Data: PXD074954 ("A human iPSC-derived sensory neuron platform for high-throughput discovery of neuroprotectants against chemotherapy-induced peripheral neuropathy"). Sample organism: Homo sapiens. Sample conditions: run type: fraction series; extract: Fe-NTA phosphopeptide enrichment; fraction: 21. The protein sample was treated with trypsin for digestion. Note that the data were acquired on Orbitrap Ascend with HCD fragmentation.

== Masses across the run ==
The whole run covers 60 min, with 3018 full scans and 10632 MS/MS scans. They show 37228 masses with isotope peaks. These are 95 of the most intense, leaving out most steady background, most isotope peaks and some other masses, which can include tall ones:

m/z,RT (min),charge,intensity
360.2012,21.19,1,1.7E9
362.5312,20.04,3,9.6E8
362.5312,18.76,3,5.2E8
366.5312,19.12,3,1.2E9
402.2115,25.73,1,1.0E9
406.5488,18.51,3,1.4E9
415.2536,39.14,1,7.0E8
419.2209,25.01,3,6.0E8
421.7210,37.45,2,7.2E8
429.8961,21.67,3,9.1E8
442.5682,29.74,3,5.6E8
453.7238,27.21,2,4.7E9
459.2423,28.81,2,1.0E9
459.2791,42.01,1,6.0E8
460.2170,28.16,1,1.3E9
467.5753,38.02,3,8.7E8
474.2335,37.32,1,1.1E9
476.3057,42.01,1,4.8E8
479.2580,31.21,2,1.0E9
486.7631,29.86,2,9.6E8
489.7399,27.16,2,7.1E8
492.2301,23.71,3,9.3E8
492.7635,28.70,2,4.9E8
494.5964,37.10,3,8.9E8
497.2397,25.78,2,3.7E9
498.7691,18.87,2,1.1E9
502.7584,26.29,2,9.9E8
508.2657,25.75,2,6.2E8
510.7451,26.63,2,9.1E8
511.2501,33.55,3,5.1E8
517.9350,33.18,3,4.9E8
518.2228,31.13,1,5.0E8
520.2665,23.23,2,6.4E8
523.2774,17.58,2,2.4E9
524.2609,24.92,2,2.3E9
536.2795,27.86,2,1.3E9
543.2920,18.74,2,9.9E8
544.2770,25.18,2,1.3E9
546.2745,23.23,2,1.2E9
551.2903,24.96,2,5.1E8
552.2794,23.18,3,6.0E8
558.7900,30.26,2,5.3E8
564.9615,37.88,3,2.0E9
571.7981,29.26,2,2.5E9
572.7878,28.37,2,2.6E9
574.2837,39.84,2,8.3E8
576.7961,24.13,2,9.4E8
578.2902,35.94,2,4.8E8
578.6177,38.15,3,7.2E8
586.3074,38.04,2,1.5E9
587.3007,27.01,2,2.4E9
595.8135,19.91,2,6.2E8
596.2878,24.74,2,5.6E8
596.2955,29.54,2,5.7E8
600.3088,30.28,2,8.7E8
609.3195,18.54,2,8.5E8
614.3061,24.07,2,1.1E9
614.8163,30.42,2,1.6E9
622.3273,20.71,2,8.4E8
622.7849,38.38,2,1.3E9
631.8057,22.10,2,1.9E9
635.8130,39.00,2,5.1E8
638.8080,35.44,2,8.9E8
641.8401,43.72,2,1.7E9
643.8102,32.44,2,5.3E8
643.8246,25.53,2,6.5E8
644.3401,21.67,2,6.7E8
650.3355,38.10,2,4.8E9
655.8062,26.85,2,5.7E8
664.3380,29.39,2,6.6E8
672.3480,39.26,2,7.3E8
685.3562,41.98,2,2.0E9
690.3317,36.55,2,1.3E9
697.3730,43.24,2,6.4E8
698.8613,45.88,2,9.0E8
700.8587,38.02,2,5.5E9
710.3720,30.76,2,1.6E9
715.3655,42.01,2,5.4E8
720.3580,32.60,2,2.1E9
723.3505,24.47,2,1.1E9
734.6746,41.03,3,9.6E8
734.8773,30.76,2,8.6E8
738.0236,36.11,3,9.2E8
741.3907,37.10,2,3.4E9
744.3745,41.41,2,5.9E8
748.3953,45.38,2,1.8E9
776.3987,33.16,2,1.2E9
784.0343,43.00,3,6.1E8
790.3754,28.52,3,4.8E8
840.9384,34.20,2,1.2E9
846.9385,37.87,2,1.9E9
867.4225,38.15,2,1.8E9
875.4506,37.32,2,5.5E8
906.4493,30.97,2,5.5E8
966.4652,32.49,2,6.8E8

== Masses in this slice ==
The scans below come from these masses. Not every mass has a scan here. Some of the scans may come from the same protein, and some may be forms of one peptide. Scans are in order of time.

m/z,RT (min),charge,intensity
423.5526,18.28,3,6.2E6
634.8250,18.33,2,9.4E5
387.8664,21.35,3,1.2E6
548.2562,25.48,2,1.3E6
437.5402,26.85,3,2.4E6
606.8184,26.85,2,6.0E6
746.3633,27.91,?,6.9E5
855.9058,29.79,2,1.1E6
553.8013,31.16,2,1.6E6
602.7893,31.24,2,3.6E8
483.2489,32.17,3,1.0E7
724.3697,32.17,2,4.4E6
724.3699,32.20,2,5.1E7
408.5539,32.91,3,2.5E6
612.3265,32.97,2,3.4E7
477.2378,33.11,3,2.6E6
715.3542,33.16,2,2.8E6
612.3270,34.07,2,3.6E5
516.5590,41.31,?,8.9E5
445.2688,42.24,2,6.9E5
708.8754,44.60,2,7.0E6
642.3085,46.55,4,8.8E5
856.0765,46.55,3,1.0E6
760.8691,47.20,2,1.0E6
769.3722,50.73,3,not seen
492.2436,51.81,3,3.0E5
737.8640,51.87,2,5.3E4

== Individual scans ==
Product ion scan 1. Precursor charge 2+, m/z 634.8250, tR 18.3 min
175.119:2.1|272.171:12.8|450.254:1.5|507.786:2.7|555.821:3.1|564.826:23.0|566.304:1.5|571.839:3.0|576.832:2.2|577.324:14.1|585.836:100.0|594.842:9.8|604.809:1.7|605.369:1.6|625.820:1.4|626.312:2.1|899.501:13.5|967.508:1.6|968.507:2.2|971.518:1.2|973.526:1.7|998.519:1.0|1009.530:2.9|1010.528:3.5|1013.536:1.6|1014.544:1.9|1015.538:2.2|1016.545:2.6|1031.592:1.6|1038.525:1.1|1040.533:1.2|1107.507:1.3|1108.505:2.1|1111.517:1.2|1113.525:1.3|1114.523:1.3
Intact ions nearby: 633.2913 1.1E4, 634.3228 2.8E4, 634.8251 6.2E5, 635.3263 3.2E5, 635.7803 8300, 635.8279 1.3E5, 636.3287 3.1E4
Hits:
1. [TMTpro]-GSRPQS[Phospho]PR - 0.90
Explained peaks: 175.119 -> y1, 272.171 -> y2, 450.254 -> b6-H3PO4^2, 566.304 -> y5-H3PO4, 585.836 -> p-H3PO4^2, 605.369 -> b3, 625.820 -> p-H2O^2, 626.312 -> p-NH3^2, 899.501 -> b6-H3PO4

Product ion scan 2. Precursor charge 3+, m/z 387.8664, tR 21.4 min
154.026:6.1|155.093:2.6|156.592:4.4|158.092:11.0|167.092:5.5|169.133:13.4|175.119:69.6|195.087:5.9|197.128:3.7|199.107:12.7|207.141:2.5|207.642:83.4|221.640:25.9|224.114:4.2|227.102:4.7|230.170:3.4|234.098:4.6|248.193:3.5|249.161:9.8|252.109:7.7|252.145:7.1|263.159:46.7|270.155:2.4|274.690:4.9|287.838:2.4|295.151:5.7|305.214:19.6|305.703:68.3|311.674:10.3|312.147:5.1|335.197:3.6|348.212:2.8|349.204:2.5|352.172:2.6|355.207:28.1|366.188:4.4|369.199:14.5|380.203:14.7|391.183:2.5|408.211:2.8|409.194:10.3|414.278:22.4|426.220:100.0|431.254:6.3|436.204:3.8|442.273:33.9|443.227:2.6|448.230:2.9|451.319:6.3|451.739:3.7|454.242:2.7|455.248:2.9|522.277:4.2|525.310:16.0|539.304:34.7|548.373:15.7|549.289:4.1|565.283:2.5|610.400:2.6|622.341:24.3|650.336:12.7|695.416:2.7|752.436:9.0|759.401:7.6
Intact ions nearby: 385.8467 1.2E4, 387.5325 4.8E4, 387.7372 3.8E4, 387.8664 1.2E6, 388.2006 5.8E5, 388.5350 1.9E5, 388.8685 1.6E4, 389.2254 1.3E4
Hits:
1. [TMTpro]-HT[Phospho]LGGHR - 0.99
Explained peaks: 156.592 -> y2^2, 158.092 -> y1-NH3, 167.092 -> internal GH-CO, 175.119 -> y1, 195.087 -> internal GH, 221.640 -> b1^2, 252.109 -> internal GGH, 263.159 -> b2-H3PO4^2, 270.155 -> y5^2, 295.151 -> y2-NH3, 305.214 -> whole tag, 311.674 -> y6-H3PO4^2, 312.147 -> b2^2, 348.212 -> b4-H3PO4^2, 352.172 -> y3-NH3, 355.207 -> p-H3PO4^3, 369.199 -> y3, 408.211 -> y4-H2O, 409.194 -> y4-NH3, 414.278 -> a1, 426.220 -> y4, 442.273 -> b1, 522.277 -> y5-NH3, 525.310 -> b2-H3PO4, 539.304 -> y5, 622.341 -> y6-H3PO4, 695.416 -> b4-H3PO4, 752.436 -> b5-H3PO4

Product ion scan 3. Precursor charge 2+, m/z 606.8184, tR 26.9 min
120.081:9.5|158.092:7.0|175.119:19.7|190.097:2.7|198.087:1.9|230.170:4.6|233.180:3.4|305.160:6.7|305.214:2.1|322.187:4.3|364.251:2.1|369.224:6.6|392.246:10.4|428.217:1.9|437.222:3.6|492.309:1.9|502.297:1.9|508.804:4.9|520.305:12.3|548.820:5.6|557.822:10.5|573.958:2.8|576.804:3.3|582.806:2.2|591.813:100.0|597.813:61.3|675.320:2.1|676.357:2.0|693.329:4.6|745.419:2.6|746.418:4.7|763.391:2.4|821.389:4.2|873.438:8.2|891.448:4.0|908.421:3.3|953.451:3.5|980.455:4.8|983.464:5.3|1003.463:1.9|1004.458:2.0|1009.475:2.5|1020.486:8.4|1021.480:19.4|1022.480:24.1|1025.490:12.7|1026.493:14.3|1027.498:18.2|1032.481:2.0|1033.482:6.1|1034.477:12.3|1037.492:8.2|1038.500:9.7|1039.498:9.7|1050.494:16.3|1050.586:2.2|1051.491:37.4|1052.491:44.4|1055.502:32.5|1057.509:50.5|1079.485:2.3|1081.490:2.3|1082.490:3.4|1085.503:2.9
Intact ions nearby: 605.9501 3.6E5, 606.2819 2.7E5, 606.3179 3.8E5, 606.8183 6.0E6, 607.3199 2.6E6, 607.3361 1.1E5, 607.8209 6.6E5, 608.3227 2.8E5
Hits:
1. [TMTpro]-SQSS[Dehydrated]SQFR - 0.30
2. [TMTpro]-SQSSS[Dehydrated]QFR - 0.30
3. [TMTpro]-SQS[Dehydrated]SSQFR - 0.25
These differ only in where the modification sits.
Explained peaks (best match): 120.081 -> imm. F, 158.092 -> y1-NH3, 175.119 -> y1, 305.160 -> y2-NH3, 305.214 -> whole tag, 322.187 -> y2, 364.251 -> a1, 392.246 -> b1, 492.309 -> a2, 502.297 -> b2-H2O, 520.305 -> b2, 597.813 -> p-H2O^2, 675.320 -> y6-H2O, 676.357 -> b4, 693.329 -> y6, 763.391 -> b5, 821.389 -> y7, 873.438 -> b6-H2O, 891.448 -> b6, 1021.480 -> b7-NH3, 1022.480 -> b7-NH3 M+1

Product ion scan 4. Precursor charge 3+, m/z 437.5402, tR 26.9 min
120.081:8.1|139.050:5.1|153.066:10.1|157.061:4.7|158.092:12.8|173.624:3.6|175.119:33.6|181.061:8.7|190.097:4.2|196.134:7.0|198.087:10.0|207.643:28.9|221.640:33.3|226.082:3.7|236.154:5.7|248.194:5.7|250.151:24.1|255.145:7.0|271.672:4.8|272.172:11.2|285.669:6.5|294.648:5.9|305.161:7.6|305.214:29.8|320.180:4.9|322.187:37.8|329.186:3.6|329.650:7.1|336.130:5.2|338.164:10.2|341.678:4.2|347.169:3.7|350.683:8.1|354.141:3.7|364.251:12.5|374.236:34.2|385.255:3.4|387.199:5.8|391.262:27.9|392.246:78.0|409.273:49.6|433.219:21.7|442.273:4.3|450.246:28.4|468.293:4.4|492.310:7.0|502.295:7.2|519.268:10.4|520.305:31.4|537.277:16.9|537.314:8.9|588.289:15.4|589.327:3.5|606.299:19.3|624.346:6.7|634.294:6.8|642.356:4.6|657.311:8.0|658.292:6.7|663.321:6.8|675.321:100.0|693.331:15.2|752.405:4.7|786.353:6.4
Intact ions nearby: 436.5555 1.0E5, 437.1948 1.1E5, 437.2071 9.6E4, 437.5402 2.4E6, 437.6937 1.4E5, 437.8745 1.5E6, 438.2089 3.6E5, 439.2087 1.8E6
Hits:
1. [TMTpro]-SQSS[Phospho]SQFR - 0.75
2. [TMTpro]-SQS[Phospho]SSQFR - 0.15
3. [TMTpro]-SQSSS[Phospho]QFR - 0.10
These differ only in where the modification sits.
Explained peaks (best match): 120.081 -> imm. F, 158.092 -> y1-NH3, 175.119 -> y1, 305.161 -> y2-NH3, 305.214 -> whole tag, 322.187 -> y2, 347.169 -> y6-H3PO4^2, 364.251 -> a1, 392.246 -> b1, 433.219 -> y3-NH3, 450.246 -> y3, 492.310 -> a2, 502.295 -> b2-H2O, 519.268 -> y4-H2O, 520.305 -> b2, 537.277 -> y4, 589.327 -> b3-H2O, 606.299 -> y5-H3PO4, 693.331 -> y6-H3PO4

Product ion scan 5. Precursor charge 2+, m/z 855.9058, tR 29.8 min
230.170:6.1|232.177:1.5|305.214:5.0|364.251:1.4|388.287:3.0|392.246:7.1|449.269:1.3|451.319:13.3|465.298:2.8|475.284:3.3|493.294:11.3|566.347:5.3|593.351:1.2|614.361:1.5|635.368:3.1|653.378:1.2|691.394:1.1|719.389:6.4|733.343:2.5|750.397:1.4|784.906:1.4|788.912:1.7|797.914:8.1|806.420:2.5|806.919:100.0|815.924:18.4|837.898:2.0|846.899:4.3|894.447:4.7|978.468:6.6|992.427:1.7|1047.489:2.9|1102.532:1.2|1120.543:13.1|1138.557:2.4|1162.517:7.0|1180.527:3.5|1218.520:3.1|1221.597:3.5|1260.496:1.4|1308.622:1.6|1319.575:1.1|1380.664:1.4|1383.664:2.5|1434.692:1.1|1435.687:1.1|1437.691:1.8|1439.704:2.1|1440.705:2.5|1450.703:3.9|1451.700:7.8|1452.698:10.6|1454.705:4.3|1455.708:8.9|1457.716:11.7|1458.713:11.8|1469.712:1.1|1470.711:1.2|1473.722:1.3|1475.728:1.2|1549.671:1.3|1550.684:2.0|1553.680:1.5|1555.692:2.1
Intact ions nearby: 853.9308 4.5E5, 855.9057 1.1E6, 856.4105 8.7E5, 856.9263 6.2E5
Hits:
1. [TMTpro]-STPESGDS[Phospho]DK[TMTpro] - 0.99
Explained peaks: 305.214 -> whole tag, 364.251 -> a1, 392.246 -> b1, 451.319 -> y1, 465.298 -> a2, 475.284 -> b2-H2O, 493.294 -> b2, 566.347 -> y2, 635.368 -> y3-H3PO4, 691.394 -> a4, 719.389 -> b4, 733.343 -> y3, 750.397 -> y4-H3PO4, 806.420 -> b5, 806.919 -> p-H3PO4^2, 846.899 -> p-H2O^2, 894.447 -> y6-H3PO4, 978.468 -> b7, 992.427 -> y6, 1047.489 -> b8-H3PO4, 1120.543 -> y8-H3PO4, 1162.517 -> b9-H3PO4, 1218.520 -> y8, 1221.597 -> y9-H3PO4, 1260.496 -> b9, 1319.575 -> y9

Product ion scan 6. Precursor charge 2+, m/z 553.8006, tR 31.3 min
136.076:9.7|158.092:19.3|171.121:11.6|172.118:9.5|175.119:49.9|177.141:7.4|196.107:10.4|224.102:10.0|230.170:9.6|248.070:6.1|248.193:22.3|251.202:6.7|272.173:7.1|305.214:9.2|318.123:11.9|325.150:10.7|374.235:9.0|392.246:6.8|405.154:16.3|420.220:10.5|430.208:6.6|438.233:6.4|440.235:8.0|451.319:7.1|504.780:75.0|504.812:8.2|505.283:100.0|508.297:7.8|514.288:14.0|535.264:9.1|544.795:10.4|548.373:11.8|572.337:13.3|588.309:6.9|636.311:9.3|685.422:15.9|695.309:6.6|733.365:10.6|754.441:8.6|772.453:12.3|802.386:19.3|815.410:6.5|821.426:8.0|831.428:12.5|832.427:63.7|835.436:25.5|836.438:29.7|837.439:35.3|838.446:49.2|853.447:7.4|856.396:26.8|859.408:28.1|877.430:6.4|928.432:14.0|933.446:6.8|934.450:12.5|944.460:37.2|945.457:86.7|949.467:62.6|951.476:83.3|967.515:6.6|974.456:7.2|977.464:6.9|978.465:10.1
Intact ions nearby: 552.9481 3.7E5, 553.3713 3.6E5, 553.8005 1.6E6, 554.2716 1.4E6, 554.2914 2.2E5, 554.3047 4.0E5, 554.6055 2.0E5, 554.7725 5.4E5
Hits:
1. [TMTpro]-S[Dehydrated]PTLSC[Carbamidomethyl]R - 0.85
2. something else - 0.15
Explained peaks: 158.092 -> y1-NH3, 175.119 -> y1, 305.214 -> whole tag, 318.123 -> y2-NH3, 374.235 -> b1, 405.154 -> y3-NH3, 535.264 -> y4, 544.795 -> p-H2O^2, 572.337 -> b3, 636.311 -> y5, 685.422 -> b4, 733.365 -> y6, 754.441 -> b5-H2O, 772.453 -> b5

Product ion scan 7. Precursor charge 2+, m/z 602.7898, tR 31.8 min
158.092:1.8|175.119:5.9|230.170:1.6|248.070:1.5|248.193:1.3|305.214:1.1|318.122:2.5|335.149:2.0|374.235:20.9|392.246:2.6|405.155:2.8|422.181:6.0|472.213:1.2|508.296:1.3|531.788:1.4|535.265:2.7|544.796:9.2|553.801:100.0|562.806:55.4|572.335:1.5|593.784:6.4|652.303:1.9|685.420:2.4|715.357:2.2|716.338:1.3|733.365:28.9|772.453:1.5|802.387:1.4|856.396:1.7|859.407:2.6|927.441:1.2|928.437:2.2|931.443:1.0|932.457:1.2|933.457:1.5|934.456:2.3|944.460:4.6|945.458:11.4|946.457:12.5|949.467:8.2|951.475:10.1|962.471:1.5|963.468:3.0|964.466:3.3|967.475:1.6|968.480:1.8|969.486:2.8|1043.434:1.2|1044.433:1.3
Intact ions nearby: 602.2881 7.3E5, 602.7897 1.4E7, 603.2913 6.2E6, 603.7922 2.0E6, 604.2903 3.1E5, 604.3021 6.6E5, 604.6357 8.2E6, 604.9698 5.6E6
Compared with scan 6, the neutral mass is about 97.98 Da heavier. The peaks in common include that scan's y1, y4 and y6. Shifted by that mass: scan 6's b1 to 472.213.
Hits:
1. [TMTpro]-S[Phospho]PTLSC[Carbamidomethyl]R - 0.99
Explained peaks: 158.092 -> y1-NH3, 175.119 -> y1, 248.070 -> internal SC[Carbamidomethyl], 305.214 -> whole tag, 318.122 -> y2-NH3, 335.149 -> y2, 405.155 -> y3-NH3, 422.181 -> y3, 472.213 -> b1, 535.265 -> y4, 553.801 -> p-H3PO4^2, 572.335 -> b3-H3PO4, 593.784 -> p-H2O^2, 652.303 -> b3-H2O, 685.420 -> b4-H3PO4, 715.357 -> y6-H2O, 716.338 -> y6-NH3, 733.365 -> y6, 772.453 -> b5-H3PO4

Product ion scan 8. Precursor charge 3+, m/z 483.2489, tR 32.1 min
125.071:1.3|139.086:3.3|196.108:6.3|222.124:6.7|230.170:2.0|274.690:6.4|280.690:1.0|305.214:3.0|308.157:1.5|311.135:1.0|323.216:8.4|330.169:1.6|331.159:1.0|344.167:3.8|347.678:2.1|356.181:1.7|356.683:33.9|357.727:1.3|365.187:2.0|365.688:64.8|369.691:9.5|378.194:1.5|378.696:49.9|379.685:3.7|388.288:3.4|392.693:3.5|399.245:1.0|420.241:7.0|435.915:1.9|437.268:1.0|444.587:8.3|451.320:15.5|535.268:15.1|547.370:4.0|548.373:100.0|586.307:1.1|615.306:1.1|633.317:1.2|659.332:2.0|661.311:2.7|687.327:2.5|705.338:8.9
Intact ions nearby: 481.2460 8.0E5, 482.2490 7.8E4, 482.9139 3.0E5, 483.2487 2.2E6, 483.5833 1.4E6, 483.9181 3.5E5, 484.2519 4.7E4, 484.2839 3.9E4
Hits:
1. [TMTpro]-DDTS[Phospho]PPK[TMTpro] - 0.98
Explained peaks: 274.690 -> y2^2, 305.214 -> whole tag, 323.216 -> y3^2, 357.727 -> y4-H3PO4^2, 420.241 -> b1, 451.320 -> y1, 535.268 -> b2, 548.373 -> y2, 705.338 -> b4-H3PO4

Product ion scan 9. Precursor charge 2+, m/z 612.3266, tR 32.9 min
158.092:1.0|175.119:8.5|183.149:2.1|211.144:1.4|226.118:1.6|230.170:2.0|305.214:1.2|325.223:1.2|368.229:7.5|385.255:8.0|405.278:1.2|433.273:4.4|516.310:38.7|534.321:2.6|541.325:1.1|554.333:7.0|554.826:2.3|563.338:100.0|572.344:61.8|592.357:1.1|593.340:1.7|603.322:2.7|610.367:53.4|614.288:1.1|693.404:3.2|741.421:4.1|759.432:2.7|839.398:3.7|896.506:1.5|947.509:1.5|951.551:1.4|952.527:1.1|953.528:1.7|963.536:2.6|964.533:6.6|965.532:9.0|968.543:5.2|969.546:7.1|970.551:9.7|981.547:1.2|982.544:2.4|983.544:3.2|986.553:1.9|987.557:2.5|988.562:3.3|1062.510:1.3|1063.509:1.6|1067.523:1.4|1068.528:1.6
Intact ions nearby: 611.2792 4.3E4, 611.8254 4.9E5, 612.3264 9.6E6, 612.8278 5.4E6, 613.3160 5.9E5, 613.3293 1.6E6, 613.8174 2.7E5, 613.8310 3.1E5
Hits:
1. [TMTpro]-QT[Phospho]PQPLR - 0.98
Explained peaks: 158.092 -> y1-NH3, 175.119 -> y1, 183.149 -> internal PL-CO, 211.144 -> internal PL, 226.118 -> internal PQ, 305.214 -> whole tag, 368.229 -> y3-NH3, 385.255 -> y3, 405.278 -> a1, 433.273 -> b1, 516.310 -> b2-H3PO4, 563.338 -> p-H3PO4^2, 593.340 -> y5-NH3, 603.322 -> p-H2O^2, 610.367 -> y5, 614.288 -> b2, 693.404 -> y6-H3PO4, 741.421 -> b4-H3PO4, 839.398 -> b4, 951.551 -> b6-H3PO4

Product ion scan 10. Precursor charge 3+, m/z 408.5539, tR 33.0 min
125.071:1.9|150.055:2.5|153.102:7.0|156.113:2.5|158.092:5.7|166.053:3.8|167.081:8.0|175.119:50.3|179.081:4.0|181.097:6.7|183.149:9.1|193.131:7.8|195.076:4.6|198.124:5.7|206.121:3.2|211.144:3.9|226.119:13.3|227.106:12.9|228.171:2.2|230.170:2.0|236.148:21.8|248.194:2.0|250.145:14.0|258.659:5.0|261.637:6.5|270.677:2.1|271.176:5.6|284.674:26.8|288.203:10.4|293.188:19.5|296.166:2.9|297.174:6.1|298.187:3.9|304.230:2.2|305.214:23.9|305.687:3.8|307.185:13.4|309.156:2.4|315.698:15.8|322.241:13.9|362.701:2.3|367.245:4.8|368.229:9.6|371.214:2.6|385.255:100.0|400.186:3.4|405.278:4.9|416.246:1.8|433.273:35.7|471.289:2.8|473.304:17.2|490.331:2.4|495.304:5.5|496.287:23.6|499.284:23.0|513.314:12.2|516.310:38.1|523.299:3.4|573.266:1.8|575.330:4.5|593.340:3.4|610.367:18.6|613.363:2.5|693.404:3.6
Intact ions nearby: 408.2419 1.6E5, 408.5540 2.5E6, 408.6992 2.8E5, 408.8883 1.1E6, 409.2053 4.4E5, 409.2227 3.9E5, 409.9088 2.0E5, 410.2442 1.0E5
The same neutral mass as scan 9, in a different charge state and at about the same time. Shared peaks include that scan's b1, y1, y3 and y5.
Hits:
1. [TMTpro]-QT[Phospho]PQPLR - 0.99
Explained peaks: 158.092 -> y1-NH3, 175.119 -> y1, 183.149 -> internal PL-CO, 193.131 -> y3^2, 198.124 -> internal PQ-CO, 211.144 -> internal PL, 226.119 -> internal PQ, 271.176 -> y2-NH3, 288.203 -> y2, 297.174 -> y5-NH3^2, 305.214 -> whole tag, 305.687 -> y5^2, 367.245 -> y3-H2O, 368.229 -> y3-NH3, 385.255 -> y3, 405.278 -> a1, 433.273 -> b1, 495.304 -> y4-H2O, 496.287 -> y4-NH3, 513.314 -> y4, 516.310 -> b2-H3PO4, 593.340 -> y5-NH3, 610.367 -> y5, 613.363 -> b3-H3PO4, 693.404 -> y6-H3PO4

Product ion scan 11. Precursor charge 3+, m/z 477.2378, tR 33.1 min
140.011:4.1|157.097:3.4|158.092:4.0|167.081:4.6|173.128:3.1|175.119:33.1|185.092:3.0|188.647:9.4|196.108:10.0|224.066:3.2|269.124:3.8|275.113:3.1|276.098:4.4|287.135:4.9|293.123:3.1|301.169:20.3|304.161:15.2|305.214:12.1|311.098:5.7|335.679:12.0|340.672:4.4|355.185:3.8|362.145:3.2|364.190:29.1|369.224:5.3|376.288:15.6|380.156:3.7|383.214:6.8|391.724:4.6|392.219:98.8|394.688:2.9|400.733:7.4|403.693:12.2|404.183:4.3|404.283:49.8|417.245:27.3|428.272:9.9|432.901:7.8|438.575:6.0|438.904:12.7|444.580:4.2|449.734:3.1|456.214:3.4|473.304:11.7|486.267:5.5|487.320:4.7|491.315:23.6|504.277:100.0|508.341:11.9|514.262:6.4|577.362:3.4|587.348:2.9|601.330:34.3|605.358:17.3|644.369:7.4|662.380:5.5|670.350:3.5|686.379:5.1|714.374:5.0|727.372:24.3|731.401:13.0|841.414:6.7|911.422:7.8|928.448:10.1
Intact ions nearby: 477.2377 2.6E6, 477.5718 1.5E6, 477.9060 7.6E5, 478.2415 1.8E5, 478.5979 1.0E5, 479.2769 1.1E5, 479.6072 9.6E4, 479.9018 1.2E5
Hits:
1. [TMTpro]-VSNGS[Phospho]PSLER - 0.99
Explained peaks: 157.097 -> internal PS-CO, 158.092 -> y1-NH3, 167.081 -> internal PS-H2O, 175.119 -> y1, 185.092 -> internal PS, 287.135 -> y2-NH3, 301.169 -> y5^2, 304.161 -> y2, 305.214 -> whole tag, 335.679 -> y6-H3PO4^2, 364.190 -> y7-H3PO4^2, 376.288 -> a1, 404.283 -> b1, 417.245 -> y3, 444.580 -> p-H3PO4^3, 473.304 -> b2-H2O, 486.267 -> y4-H2O, 491.315 -> b2, 504.277 -> y4, 577.362 -> a3, 587.348 -> b3-H2O, 601.330 -> y5, 605.358 -> b3, 644.369 -> b4-H2O, 662.380 -> b4, 670.350 -> y6-H3PO4, 727.372 -> y7-H3PO4, 731.401 -> b5-H3PO4, 841.414 -> y8-H3PO4, 928.448 -> y9-H3PO4

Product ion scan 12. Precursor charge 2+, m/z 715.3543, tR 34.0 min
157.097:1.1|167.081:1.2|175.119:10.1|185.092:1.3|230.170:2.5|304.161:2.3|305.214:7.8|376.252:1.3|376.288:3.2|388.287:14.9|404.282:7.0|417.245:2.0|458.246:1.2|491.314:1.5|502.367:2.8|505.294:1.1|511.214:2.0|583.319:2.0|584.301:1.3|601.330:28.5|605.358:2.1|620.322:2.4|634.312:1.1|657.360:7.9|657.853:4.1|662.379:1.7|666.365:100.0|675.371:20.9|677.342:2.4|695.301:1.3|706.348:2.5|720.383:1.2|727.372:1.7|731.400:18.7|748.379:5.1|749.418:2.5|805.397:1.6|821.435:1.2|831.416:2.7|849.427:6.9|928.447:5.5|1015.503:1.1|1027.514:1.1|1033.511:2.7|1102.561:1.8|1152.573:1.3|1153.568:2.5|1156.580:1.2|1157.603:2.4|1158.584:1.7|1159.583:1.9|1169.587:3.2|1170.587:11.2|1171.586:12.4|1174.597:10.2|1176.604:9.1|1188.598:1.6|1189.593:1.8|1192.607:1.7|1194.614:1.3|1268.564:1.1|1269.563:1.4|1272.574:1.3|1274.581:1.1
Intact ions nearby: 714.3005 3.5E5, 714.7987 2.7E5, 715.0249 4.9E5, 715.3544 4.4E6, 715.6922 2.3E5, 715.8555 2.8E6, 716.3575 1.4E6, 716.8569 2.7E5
The same neutral mass as scan 11, at another charge. Shared peaks include that scan's b1, b2, b3, b4, y1, y2, y3 and y5.
Hits:
1. [TMTpro]-VSNGS[Phospho]PSLER - 0.99
Explained peaks: 157.097 -> internal PS-CO, 167.081 -> internal PS-H2O, 175.119 -> y1, 185.092 -> internal PS, 304.161 -> y2, 305.214 -> whole tag, 376.288 -> a1, 404.282 -> b1, 417.245 -> y3, 491.314 -> b2, 583.319 -> y5-H2O, 584.301 -> y5-NH3, 601.330 -> y5, 605.358 -> b3, 662.379 -> b4, 666.365 -> p-H3PO4^2, 706.348 -> p-H2O^2, 727.372 -> y7-H3PO4, 731.400 -> b5-H3PO4, 928.447 -> y9-H3PO4, 1157.603 -> b9-H3PO4

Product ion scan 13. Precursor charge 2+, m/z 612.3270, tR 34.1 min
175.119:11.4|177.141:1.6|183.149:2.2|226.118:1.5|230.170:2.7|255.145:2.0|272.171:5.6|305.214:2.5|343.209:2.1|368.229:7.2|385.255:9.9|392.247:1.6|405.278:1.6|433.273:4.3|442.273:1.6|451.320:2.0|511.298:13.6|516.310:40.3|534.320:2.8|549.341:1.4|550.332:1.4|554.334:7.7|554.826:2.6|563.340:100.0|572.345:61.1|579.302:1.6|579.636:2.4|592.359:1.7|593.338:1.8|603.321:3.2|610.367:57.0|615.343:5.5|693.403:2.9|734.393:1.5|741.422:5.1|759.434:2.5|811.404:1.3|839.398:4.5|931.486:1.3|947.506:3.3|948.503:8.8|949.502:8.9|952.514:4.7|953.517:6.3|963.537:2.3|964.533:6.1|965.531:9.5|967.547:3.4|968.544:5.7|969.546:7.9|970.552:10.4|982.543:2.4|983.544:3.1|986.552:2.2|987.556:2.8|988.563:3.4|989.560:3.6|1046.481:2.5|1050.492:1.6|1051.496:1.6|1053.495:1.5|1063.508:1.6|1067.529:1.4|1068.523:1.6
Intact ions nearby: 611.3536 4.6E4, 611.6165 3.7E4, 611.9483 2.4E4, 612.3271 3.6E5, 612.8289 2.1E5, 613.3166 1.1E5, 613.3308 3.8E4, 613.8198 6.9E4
The same neutral mass as scan 10, at another charge. Shared peaks include scan 10's b1, y1, y3 and y5.
Hits:
1. [TMTpro]-QT[Phospho]PQPLR - 0.95
Explained peaks: 175.119 -> y1, 226.118 -> internal PQ, 305.214 -> whole tag, 368.229 -> y3-NH3, 385.255 -> y3, 405.278 -> a1, 433.273 -> b1, 516.310 -> b2-H3PO4, 563.340 -> p-H3PO4^2, 593.338 -> y5-NH3, 603.321 -> p-H2O^2, 610.367 -> y5, 693.403 -> y6-H3PO4, 741.422 -> b4-H3PO4, 811.404 -> a4, 839.398 -> b4

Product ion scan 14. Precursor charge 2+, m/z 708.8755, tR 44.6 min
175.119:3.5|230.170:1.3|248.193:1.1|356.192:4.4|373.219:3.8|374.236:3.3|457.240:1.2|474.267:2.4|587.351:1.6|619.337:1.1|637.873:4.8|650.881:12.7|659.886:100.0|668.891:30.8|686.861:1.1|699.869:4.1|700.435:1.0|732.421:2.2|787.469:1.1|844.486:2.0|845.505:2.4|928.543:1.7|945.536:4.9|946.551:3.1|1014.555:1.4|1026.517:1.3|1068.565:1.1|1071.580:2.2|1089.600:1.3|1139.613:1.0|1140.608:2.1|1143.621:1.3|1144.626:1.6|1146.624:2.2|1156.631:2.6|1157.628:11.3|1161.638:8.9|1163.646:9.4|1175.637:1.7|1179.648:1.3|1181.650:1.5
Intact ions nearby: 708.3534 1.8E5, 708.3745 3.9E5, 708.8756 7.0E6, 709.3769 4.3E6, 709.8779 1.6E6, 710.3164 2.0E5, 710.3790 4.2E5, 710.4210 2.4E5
Hits:
1. [TMTpro]-S[Phospho]TGSLLTPTR - 0.99
Explained peaks: 175.119 -> y1, 356.192 -> y3-NH3, 373.219 -> y3, 457.240 -> y4-NH3, 474.267 -> y4, 587.351 -> y5, 619.337 -> b4-H3PO4, 659.886 -> p-H3PO4^2, 699.869 -> p-H2O^2, 700.435 -> y6, 732.421 -> b5-H3PO4, 787.469 -> y7, 844.486 -> y8, 845.505 -> b6-H3PO4, 945.536 -> y9, 946.551 -> b7-H3PO4, 1026.517 -> b7-H2O

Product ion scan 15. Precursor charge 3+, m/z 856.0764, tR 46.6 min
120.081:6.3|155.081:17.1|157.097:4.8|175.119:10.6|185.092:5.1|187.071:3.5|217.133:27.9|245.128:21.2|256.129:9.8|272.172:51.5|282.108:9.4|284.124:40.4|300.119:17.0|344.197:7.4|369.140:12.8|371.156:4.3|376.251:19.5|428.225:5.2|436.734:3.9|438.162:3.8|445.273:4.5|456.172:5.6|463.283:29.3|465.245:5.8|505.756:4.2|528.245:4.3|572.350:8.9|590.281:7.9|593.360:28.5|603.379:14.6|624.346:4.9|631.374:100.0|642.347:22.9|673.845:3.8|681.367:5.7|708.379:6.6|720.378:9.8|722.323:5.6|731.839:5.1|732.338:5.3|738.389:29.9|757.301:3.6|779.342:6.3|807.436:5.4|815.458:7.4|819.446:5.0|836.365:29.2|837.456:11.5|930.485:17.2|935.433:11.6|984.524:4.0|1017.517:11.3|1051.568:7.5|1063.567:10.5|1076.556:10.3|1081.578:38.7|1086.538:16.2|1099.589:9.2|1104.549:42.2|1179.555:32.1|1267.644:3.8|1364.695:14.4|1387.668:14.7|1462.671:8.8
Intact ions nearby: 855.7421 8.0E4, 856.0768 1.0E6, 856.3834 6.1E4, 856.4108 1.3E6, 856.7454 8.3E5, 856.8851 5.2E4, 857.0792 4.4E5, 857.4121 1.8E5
Hits:
1. [TMTpro]-ASPAPSDSSPGEPFVGGPVSS[Phospho]PR - 0.90
2. [TMTpro]-ASPAPSDSSPGEPFVGGPVS[Phospho]SPR - 0.10
These differ only in where the modification sits.
Explained peaks (best match): 120.081 -> imm. F, 155.081 -> internal PG, 157.097 -> internal VG, 175.119 -> y1, 185.092 -> internal SP, 187.071 -> internal GE, 217.133 -> internal PF-CO, 245.128 -> internal PF, 256.129 -> internal SPA, 272.172 -> y2, 282.108 -> internal PSD-H2O, 284.124 -> internal PGE, 300.119 -> internal PSD, 344.197 -> internal PFV, 371.156 -> internal APSD, 376.251 -> b1, 428.225 -> y4-H3PO4, 445.273 -> b2-H2O, 463.283 -> b2, 528.245 -> internal PGEPF, 590.281 -> y11^2, 603.379 -> a4, 624.346 -> y6-H3PO4, 631.374 -> b4, 681.367 -> y7-H3PO4, 722.323 -> y6, 731.839 -> y14^2, 732.338 -> y14^2 M+1, 738.389 -> y8-H3PO4, 779.342 -> y7, 815.458 -> b6, 836.365 -> y8, 837.456 -> y9-H3PO4, 930.485 -> b7, 935.433 -> y9, 984.524 -> y10-H3PO4, 1017.517 -> b8, 1076.556 -> a9, 1081.578 -> y11-H3PO4, 1086.538 -> b9-H2O, 1104.549 -> b9, 1179.555 -> y11, 1267.644 -> y13-H3PO4, 1364.695 -> y14-H3PO4, 1387.668 -> b12, 1462.671 -> y14

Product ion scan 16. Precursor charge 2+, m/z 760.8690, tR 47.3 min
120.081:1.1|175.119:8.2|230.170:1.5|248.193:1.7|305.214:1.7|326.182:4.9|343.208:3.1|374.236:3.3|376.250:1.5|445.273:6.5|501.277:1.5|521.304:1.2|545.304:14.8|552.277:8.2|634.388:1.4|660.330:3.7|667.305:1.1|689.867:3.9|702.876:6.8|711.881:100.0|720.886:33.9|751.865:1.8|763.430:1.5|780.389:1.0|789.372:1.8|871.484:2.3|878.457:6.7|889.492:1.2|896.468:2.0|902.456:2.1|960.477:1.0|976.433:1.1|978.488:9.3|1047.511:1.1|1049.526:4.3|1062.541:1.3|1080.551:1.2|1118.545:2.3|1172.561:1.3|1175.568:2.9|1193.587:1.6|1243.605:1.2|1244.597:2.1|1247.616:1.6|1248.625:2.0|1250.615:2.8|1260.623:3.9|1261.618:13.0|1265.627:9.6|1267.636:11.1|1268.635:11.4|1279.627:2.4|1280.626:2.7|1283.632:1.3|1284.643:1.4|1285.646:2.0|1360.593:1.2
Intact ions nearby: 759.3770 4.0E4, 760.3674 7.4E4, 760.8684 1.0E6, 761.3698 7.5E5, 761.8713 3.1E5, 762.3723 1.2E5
Hits:
1. [TMTpro]-S[Phospho]FLEDTTPAR - 0.99
Explained peaks: 120.081 -> imm. F, 175.119 -> y1, 305.214 -> whole tag, 326.182 -> y3-NH3, 343.208 -> y3, 521.304 -> b2-H3PO4, 545.304 -> y5, 634.388 -> b3-H3PO4, 660.330 -> y6, 711.881 -> p-H3PO4^2, 751.865 -> p-H2O^2, 763.430 -> b4-H3PO4, 789.372 -> y7, 878.457 -> b5-H3PO4, 902.456 -> y8, 976.433 -> b5, 1049.526 -> y9, 1080.551 -> b7-H3PO4

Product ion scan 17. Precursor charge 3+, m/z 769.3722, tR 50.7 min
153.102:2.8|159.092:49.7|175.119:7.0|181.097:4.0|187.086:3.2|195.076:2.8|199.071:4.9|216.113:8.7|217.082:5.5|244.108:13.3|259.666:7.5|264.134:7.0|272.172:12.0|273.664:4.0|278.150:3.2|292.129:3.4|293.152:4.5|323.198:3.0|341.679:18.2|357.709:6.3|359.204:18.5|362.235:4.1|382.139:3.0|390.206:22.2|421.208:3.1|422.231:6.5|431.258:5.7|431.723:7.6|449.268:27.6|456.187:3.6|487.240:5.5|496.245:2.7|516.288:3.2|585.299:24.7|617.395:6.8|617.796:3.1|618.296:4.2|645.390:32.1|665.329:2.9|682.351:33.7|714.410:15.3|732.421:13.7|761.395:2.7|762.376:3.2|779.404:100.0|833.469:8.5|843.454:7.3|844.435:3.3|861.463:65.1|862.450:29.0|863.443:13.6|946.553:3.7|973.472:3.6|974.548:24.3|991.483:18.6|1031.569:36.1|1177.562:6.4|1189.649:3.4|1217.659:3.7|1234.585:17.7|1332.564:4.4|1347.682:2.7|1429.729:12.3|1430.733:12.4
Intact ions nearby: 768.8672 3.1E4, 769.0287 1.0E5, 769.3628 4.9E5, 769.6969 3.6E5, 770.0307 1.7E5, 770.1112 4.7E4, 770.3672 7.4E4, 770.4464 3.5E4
Hits:
1. [TMTpro]-GSPVSEIGWET[Phospho]PPPESPR - 0.99
Explained peaks: 159.092 -> imm. W, 175.119 -> y1, 199.071 -> internal SE-H2O, 216.113 -> internal GW-CO, 217.082 -> internal SE, 244.108 -> internal GW, 272.172 -> y2, 293.152 -> y5^2, 341.679 -> y6^2, 359.204 -> y3, 362.235 -> b1, 390.206 -> y7^2, 421.208 -> internal PPPE, 431.258 -> b2-H2O, 431.723 -> y8-H3PO4^2, 449.268 -> b2, 496.245 -> y9-H3PO4^2, 585.299 -> y5, 617.395 -> a4, 617.796 -> y11-H3PO4^2, 618.296 -> y11-H3PO4^2 M+1, 645.390 -> b4, 665.329 -> y6-NH3, 682.351 -> y6, 714.410 -> b5-H2O, 732.421 -> b5, 761.395 -> y7-H2O, 762.376 -> y7-NH3, 779.404 -> y7, 833.469 -> a6, 843.454 -> b6-H2O, 861.463 -> b6, 946.553 -> a7, 974.548 -> b7, 991.483 -> y9-H3PO4, 1031.569 -> b8, 1177.562 -> y10-H3PO4, 1189.649 -> a9, 1217.659 -> b9, 1234.585 -> y11-H3PO4, 1332.564 -> y11, 1429.729 -> b11-H3PO4, 1430.733 -> b11-H3PO4 M+1

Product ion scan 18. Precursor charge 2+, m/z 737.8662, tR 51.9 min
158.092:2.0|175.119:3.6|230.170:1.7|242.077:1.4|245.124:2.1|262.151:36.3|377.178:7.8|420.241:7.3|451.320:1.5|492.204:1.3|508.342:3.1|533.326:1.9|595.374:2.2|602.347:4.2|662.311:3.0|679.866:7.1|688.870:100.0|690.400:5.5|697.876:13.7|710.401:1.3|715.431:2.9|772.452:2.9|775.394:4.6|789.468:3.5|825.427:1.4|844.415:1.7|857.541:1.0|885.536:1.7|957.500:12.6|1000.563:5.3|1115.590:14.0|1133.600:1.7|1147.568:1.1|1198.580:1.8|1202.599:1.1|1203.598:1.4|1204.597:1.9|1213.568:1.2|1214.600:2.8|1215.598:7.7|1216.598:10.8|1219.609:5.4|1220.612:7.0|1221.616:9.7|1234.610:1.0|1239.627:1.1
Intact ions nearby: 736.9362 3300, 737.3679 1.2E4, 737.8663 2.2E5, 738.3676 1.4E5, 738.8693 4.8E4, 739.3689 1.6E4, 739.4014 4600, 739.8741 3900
Hits:
1. [TMTpro]-DLS[Phospho]LGLDDSR - 0.90
Explained peaks: 158.092 -> y1-NH3, 175.119 -> y1, 245.124 -> y2-NH3, 262.151 -> y2, 377.178 -> y3, 420.241 -> b1, 492.204 -> y4, 533.326 -> b2, 602.347 -> b3-H3PO4, 662.311 -> y6, 688.870 -> p-H3PO4^2, 715.431 -> b4-H3PO4, 772.452 -> b5-H3PO4, 775.394 -> y7, 844.415 -> y8-H3PO4, 885.536 -> b6-H3PO4, 957.500 -> y9-H3PO4, 1000.563 -> b7-H3PO4, 1115.590 -> b8-H3PO4, 1213.568 -> b8

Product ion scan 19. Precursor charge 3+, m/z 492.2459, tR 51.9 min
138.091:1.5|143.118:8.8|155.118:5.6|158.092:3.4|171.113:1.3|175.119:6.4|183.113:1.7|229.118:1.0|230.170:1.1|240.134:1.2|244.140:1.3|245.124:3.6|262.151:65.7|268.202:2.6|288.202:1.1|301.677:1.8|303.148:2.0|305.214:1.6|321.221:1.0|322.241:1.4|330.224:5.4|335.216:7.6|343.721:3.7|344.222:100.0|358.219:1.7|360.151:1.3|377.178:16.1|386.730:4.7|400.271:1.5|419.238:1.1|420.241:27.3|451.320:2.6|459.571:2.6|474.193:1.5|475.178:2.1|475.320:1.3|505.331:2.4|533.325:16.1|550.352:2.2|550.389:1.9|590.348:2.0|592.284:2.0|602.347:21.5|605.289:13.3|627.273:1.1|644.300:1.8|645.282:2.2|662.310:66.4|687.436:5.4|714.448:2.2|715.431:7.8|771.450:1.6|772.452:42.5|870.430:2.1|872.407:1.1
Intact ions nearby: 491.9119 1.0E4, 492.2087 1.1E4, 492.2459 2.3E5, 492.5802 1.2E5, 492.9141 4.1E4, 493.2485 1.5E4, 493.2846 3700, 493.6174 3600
The same neutral mass as scan 18, at another charge and at about the same time. The peaks in common include scan 18's b1, b2, y1, y2, y3 and y6.
Hits:
1. [TMTpro]-DLS[Phospho]LGLDDSR - 0.90
Explained peaks: 143.118 -> internal LG-CO, 158.092 -> y1-NH3, 171.113 -> internal LG, 175.119 -> y1, 229.118 -> internal LD, 244.140 -> y2-H2O, 245.124 -> y2-NH3, 262.151 -> y2, 303.148 -> y5^2, 305.214 -> whole tag, 360.151 -> y3-NH3, 377.178 -> y3, 420.241 -> b1, 474.193 -> y4-H2O, 475.178 -> y4-NH3, 505.331 -> a2, 533.325 -> b2, 602.347 -> b3-H3PO4, 605.289 -> y5, 644.300 -> y6-H2O, 645.282 -> y6-NH3, 662.310 -> y6, 715.431 -> b4-H3PO4, 772.452 -> b5-H3PO4, 870.430 -> b5

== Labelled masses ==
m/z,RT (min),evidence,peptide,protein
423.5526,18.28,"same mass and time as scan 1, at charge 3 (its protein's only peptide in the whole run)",[TMTpro]-GSRPQS[Phospho]PR,PPP1R13B (rests on one peptide)
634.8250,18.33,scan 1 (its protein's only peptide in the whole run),[TMTpro]-GSRPQS[Phospho]PR,PPP1R13B (rests on one peptide)
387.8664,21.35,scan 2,[TMTpro]-HT[Phospho]LGGHR,ARHGAP21
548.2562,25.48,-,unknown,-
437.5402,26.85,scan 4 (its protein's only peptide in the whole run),[TMTpro]-SQSS[Phospho]SQFR (site uncertain),PPP2R5E (rests on one peptide)
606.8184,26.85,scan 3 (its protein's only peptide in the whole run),[TMTpro]-SQSS[Dehydrated]SQFR (site uncertain),PPP2R5E (rests on one peptide)
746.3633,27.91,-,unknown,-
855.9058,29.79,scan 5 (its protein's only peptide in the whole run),[TMTpro]-STPESGDS[Phospho]DK[TMTpro],OTUD7B (rests on one peptide)
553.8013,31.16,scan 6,[TMTpro]-S[Dehydrated]PTLSC[Carbamidomethyl]R,ARHGAP21
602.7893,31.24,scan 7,[TMTpro]-S[Phospho]PTLSC[Carbamidomethyl]R,ARHGAP21
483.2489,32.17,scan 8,[TMTpro]-DDTS[Phospho]PPK[TMTpro],ARHGAP21
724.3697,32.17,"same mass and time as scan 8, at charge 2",[TMTpro]-DDTS[Phospho]PPK[TMTpro],ARHGAP21
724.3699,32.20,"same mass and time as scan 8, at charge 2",[TMTpro]-DDTS[Phospho]PPK[TMTpro],ARHGAP21
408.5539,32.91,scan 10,[TMTpro]-QT[Phospho]PQPLR,ARHGAP21
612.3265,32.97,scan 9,[TMTpro]-QT[Phospho]PQPLR,ARHGAP21
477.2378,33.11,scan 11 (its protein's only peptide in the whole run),[TMTpro]-VSNGS[Phospho]PSLER,CDKN1B (rests on one peptide)
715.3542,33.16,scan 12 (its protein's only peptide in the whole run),[TMTpro]-VSNGS[Phospho]PSLER,CDKN1B (rests on one peptide)
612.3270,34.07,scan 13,[TMTpro]-QT[Phospho]PQPLR,ARHGAP21
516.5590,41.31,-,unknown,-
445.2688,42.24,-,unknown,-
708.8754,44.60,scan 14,[TMTpro]-S[Phospho]TGSLLTPTR,ARHGAP21
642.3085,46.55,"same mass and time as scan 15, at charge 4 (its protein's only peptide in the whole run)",[TMTpro]-ASPAPSDSSPGEPFVGGPVSS[Phospho]PR (site uncertain),PHLPP1 (rests on one peptide)
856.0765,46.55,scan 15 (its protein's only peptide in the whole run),[TMTpro]-ASPAPSDSSPGEPFVGGPVSS[Phospho]PR (site uncertain),PHLPP1 (rests on one peptide)
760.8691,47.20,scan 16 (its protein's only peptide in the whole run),[TMTpro]-S[Phospho]FLEDTTPAR,RABL6 (rests on one peptide)
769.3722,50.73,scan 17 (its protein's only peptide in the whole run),[TMTpro]-GSPVSEIGWET[Phospho]PPPESPR,SNTB1 (rests on one peptide)
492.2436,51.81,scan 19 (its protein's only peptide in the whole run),[TMTpro]-DLS[Phospho]LGLDDSR,CDK13 (rests on one peptide)
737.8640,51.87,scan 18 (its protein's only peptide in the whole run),[TMTpro]-DLS[Phospho]LGLDDSR,CDK13 (rests on one peptide)

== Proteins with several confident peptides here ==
- Scans 2, 6, 7, 8, 9, 10, 13 and 14: 5 peptides of Rho GTPase-activating protein 21 (ARHGAP21, Q5T5U3). These scans cover residues 746-752, 1112-1118, 1514-1520, 1742-1751 and 1802-1808 of its 1958 residues.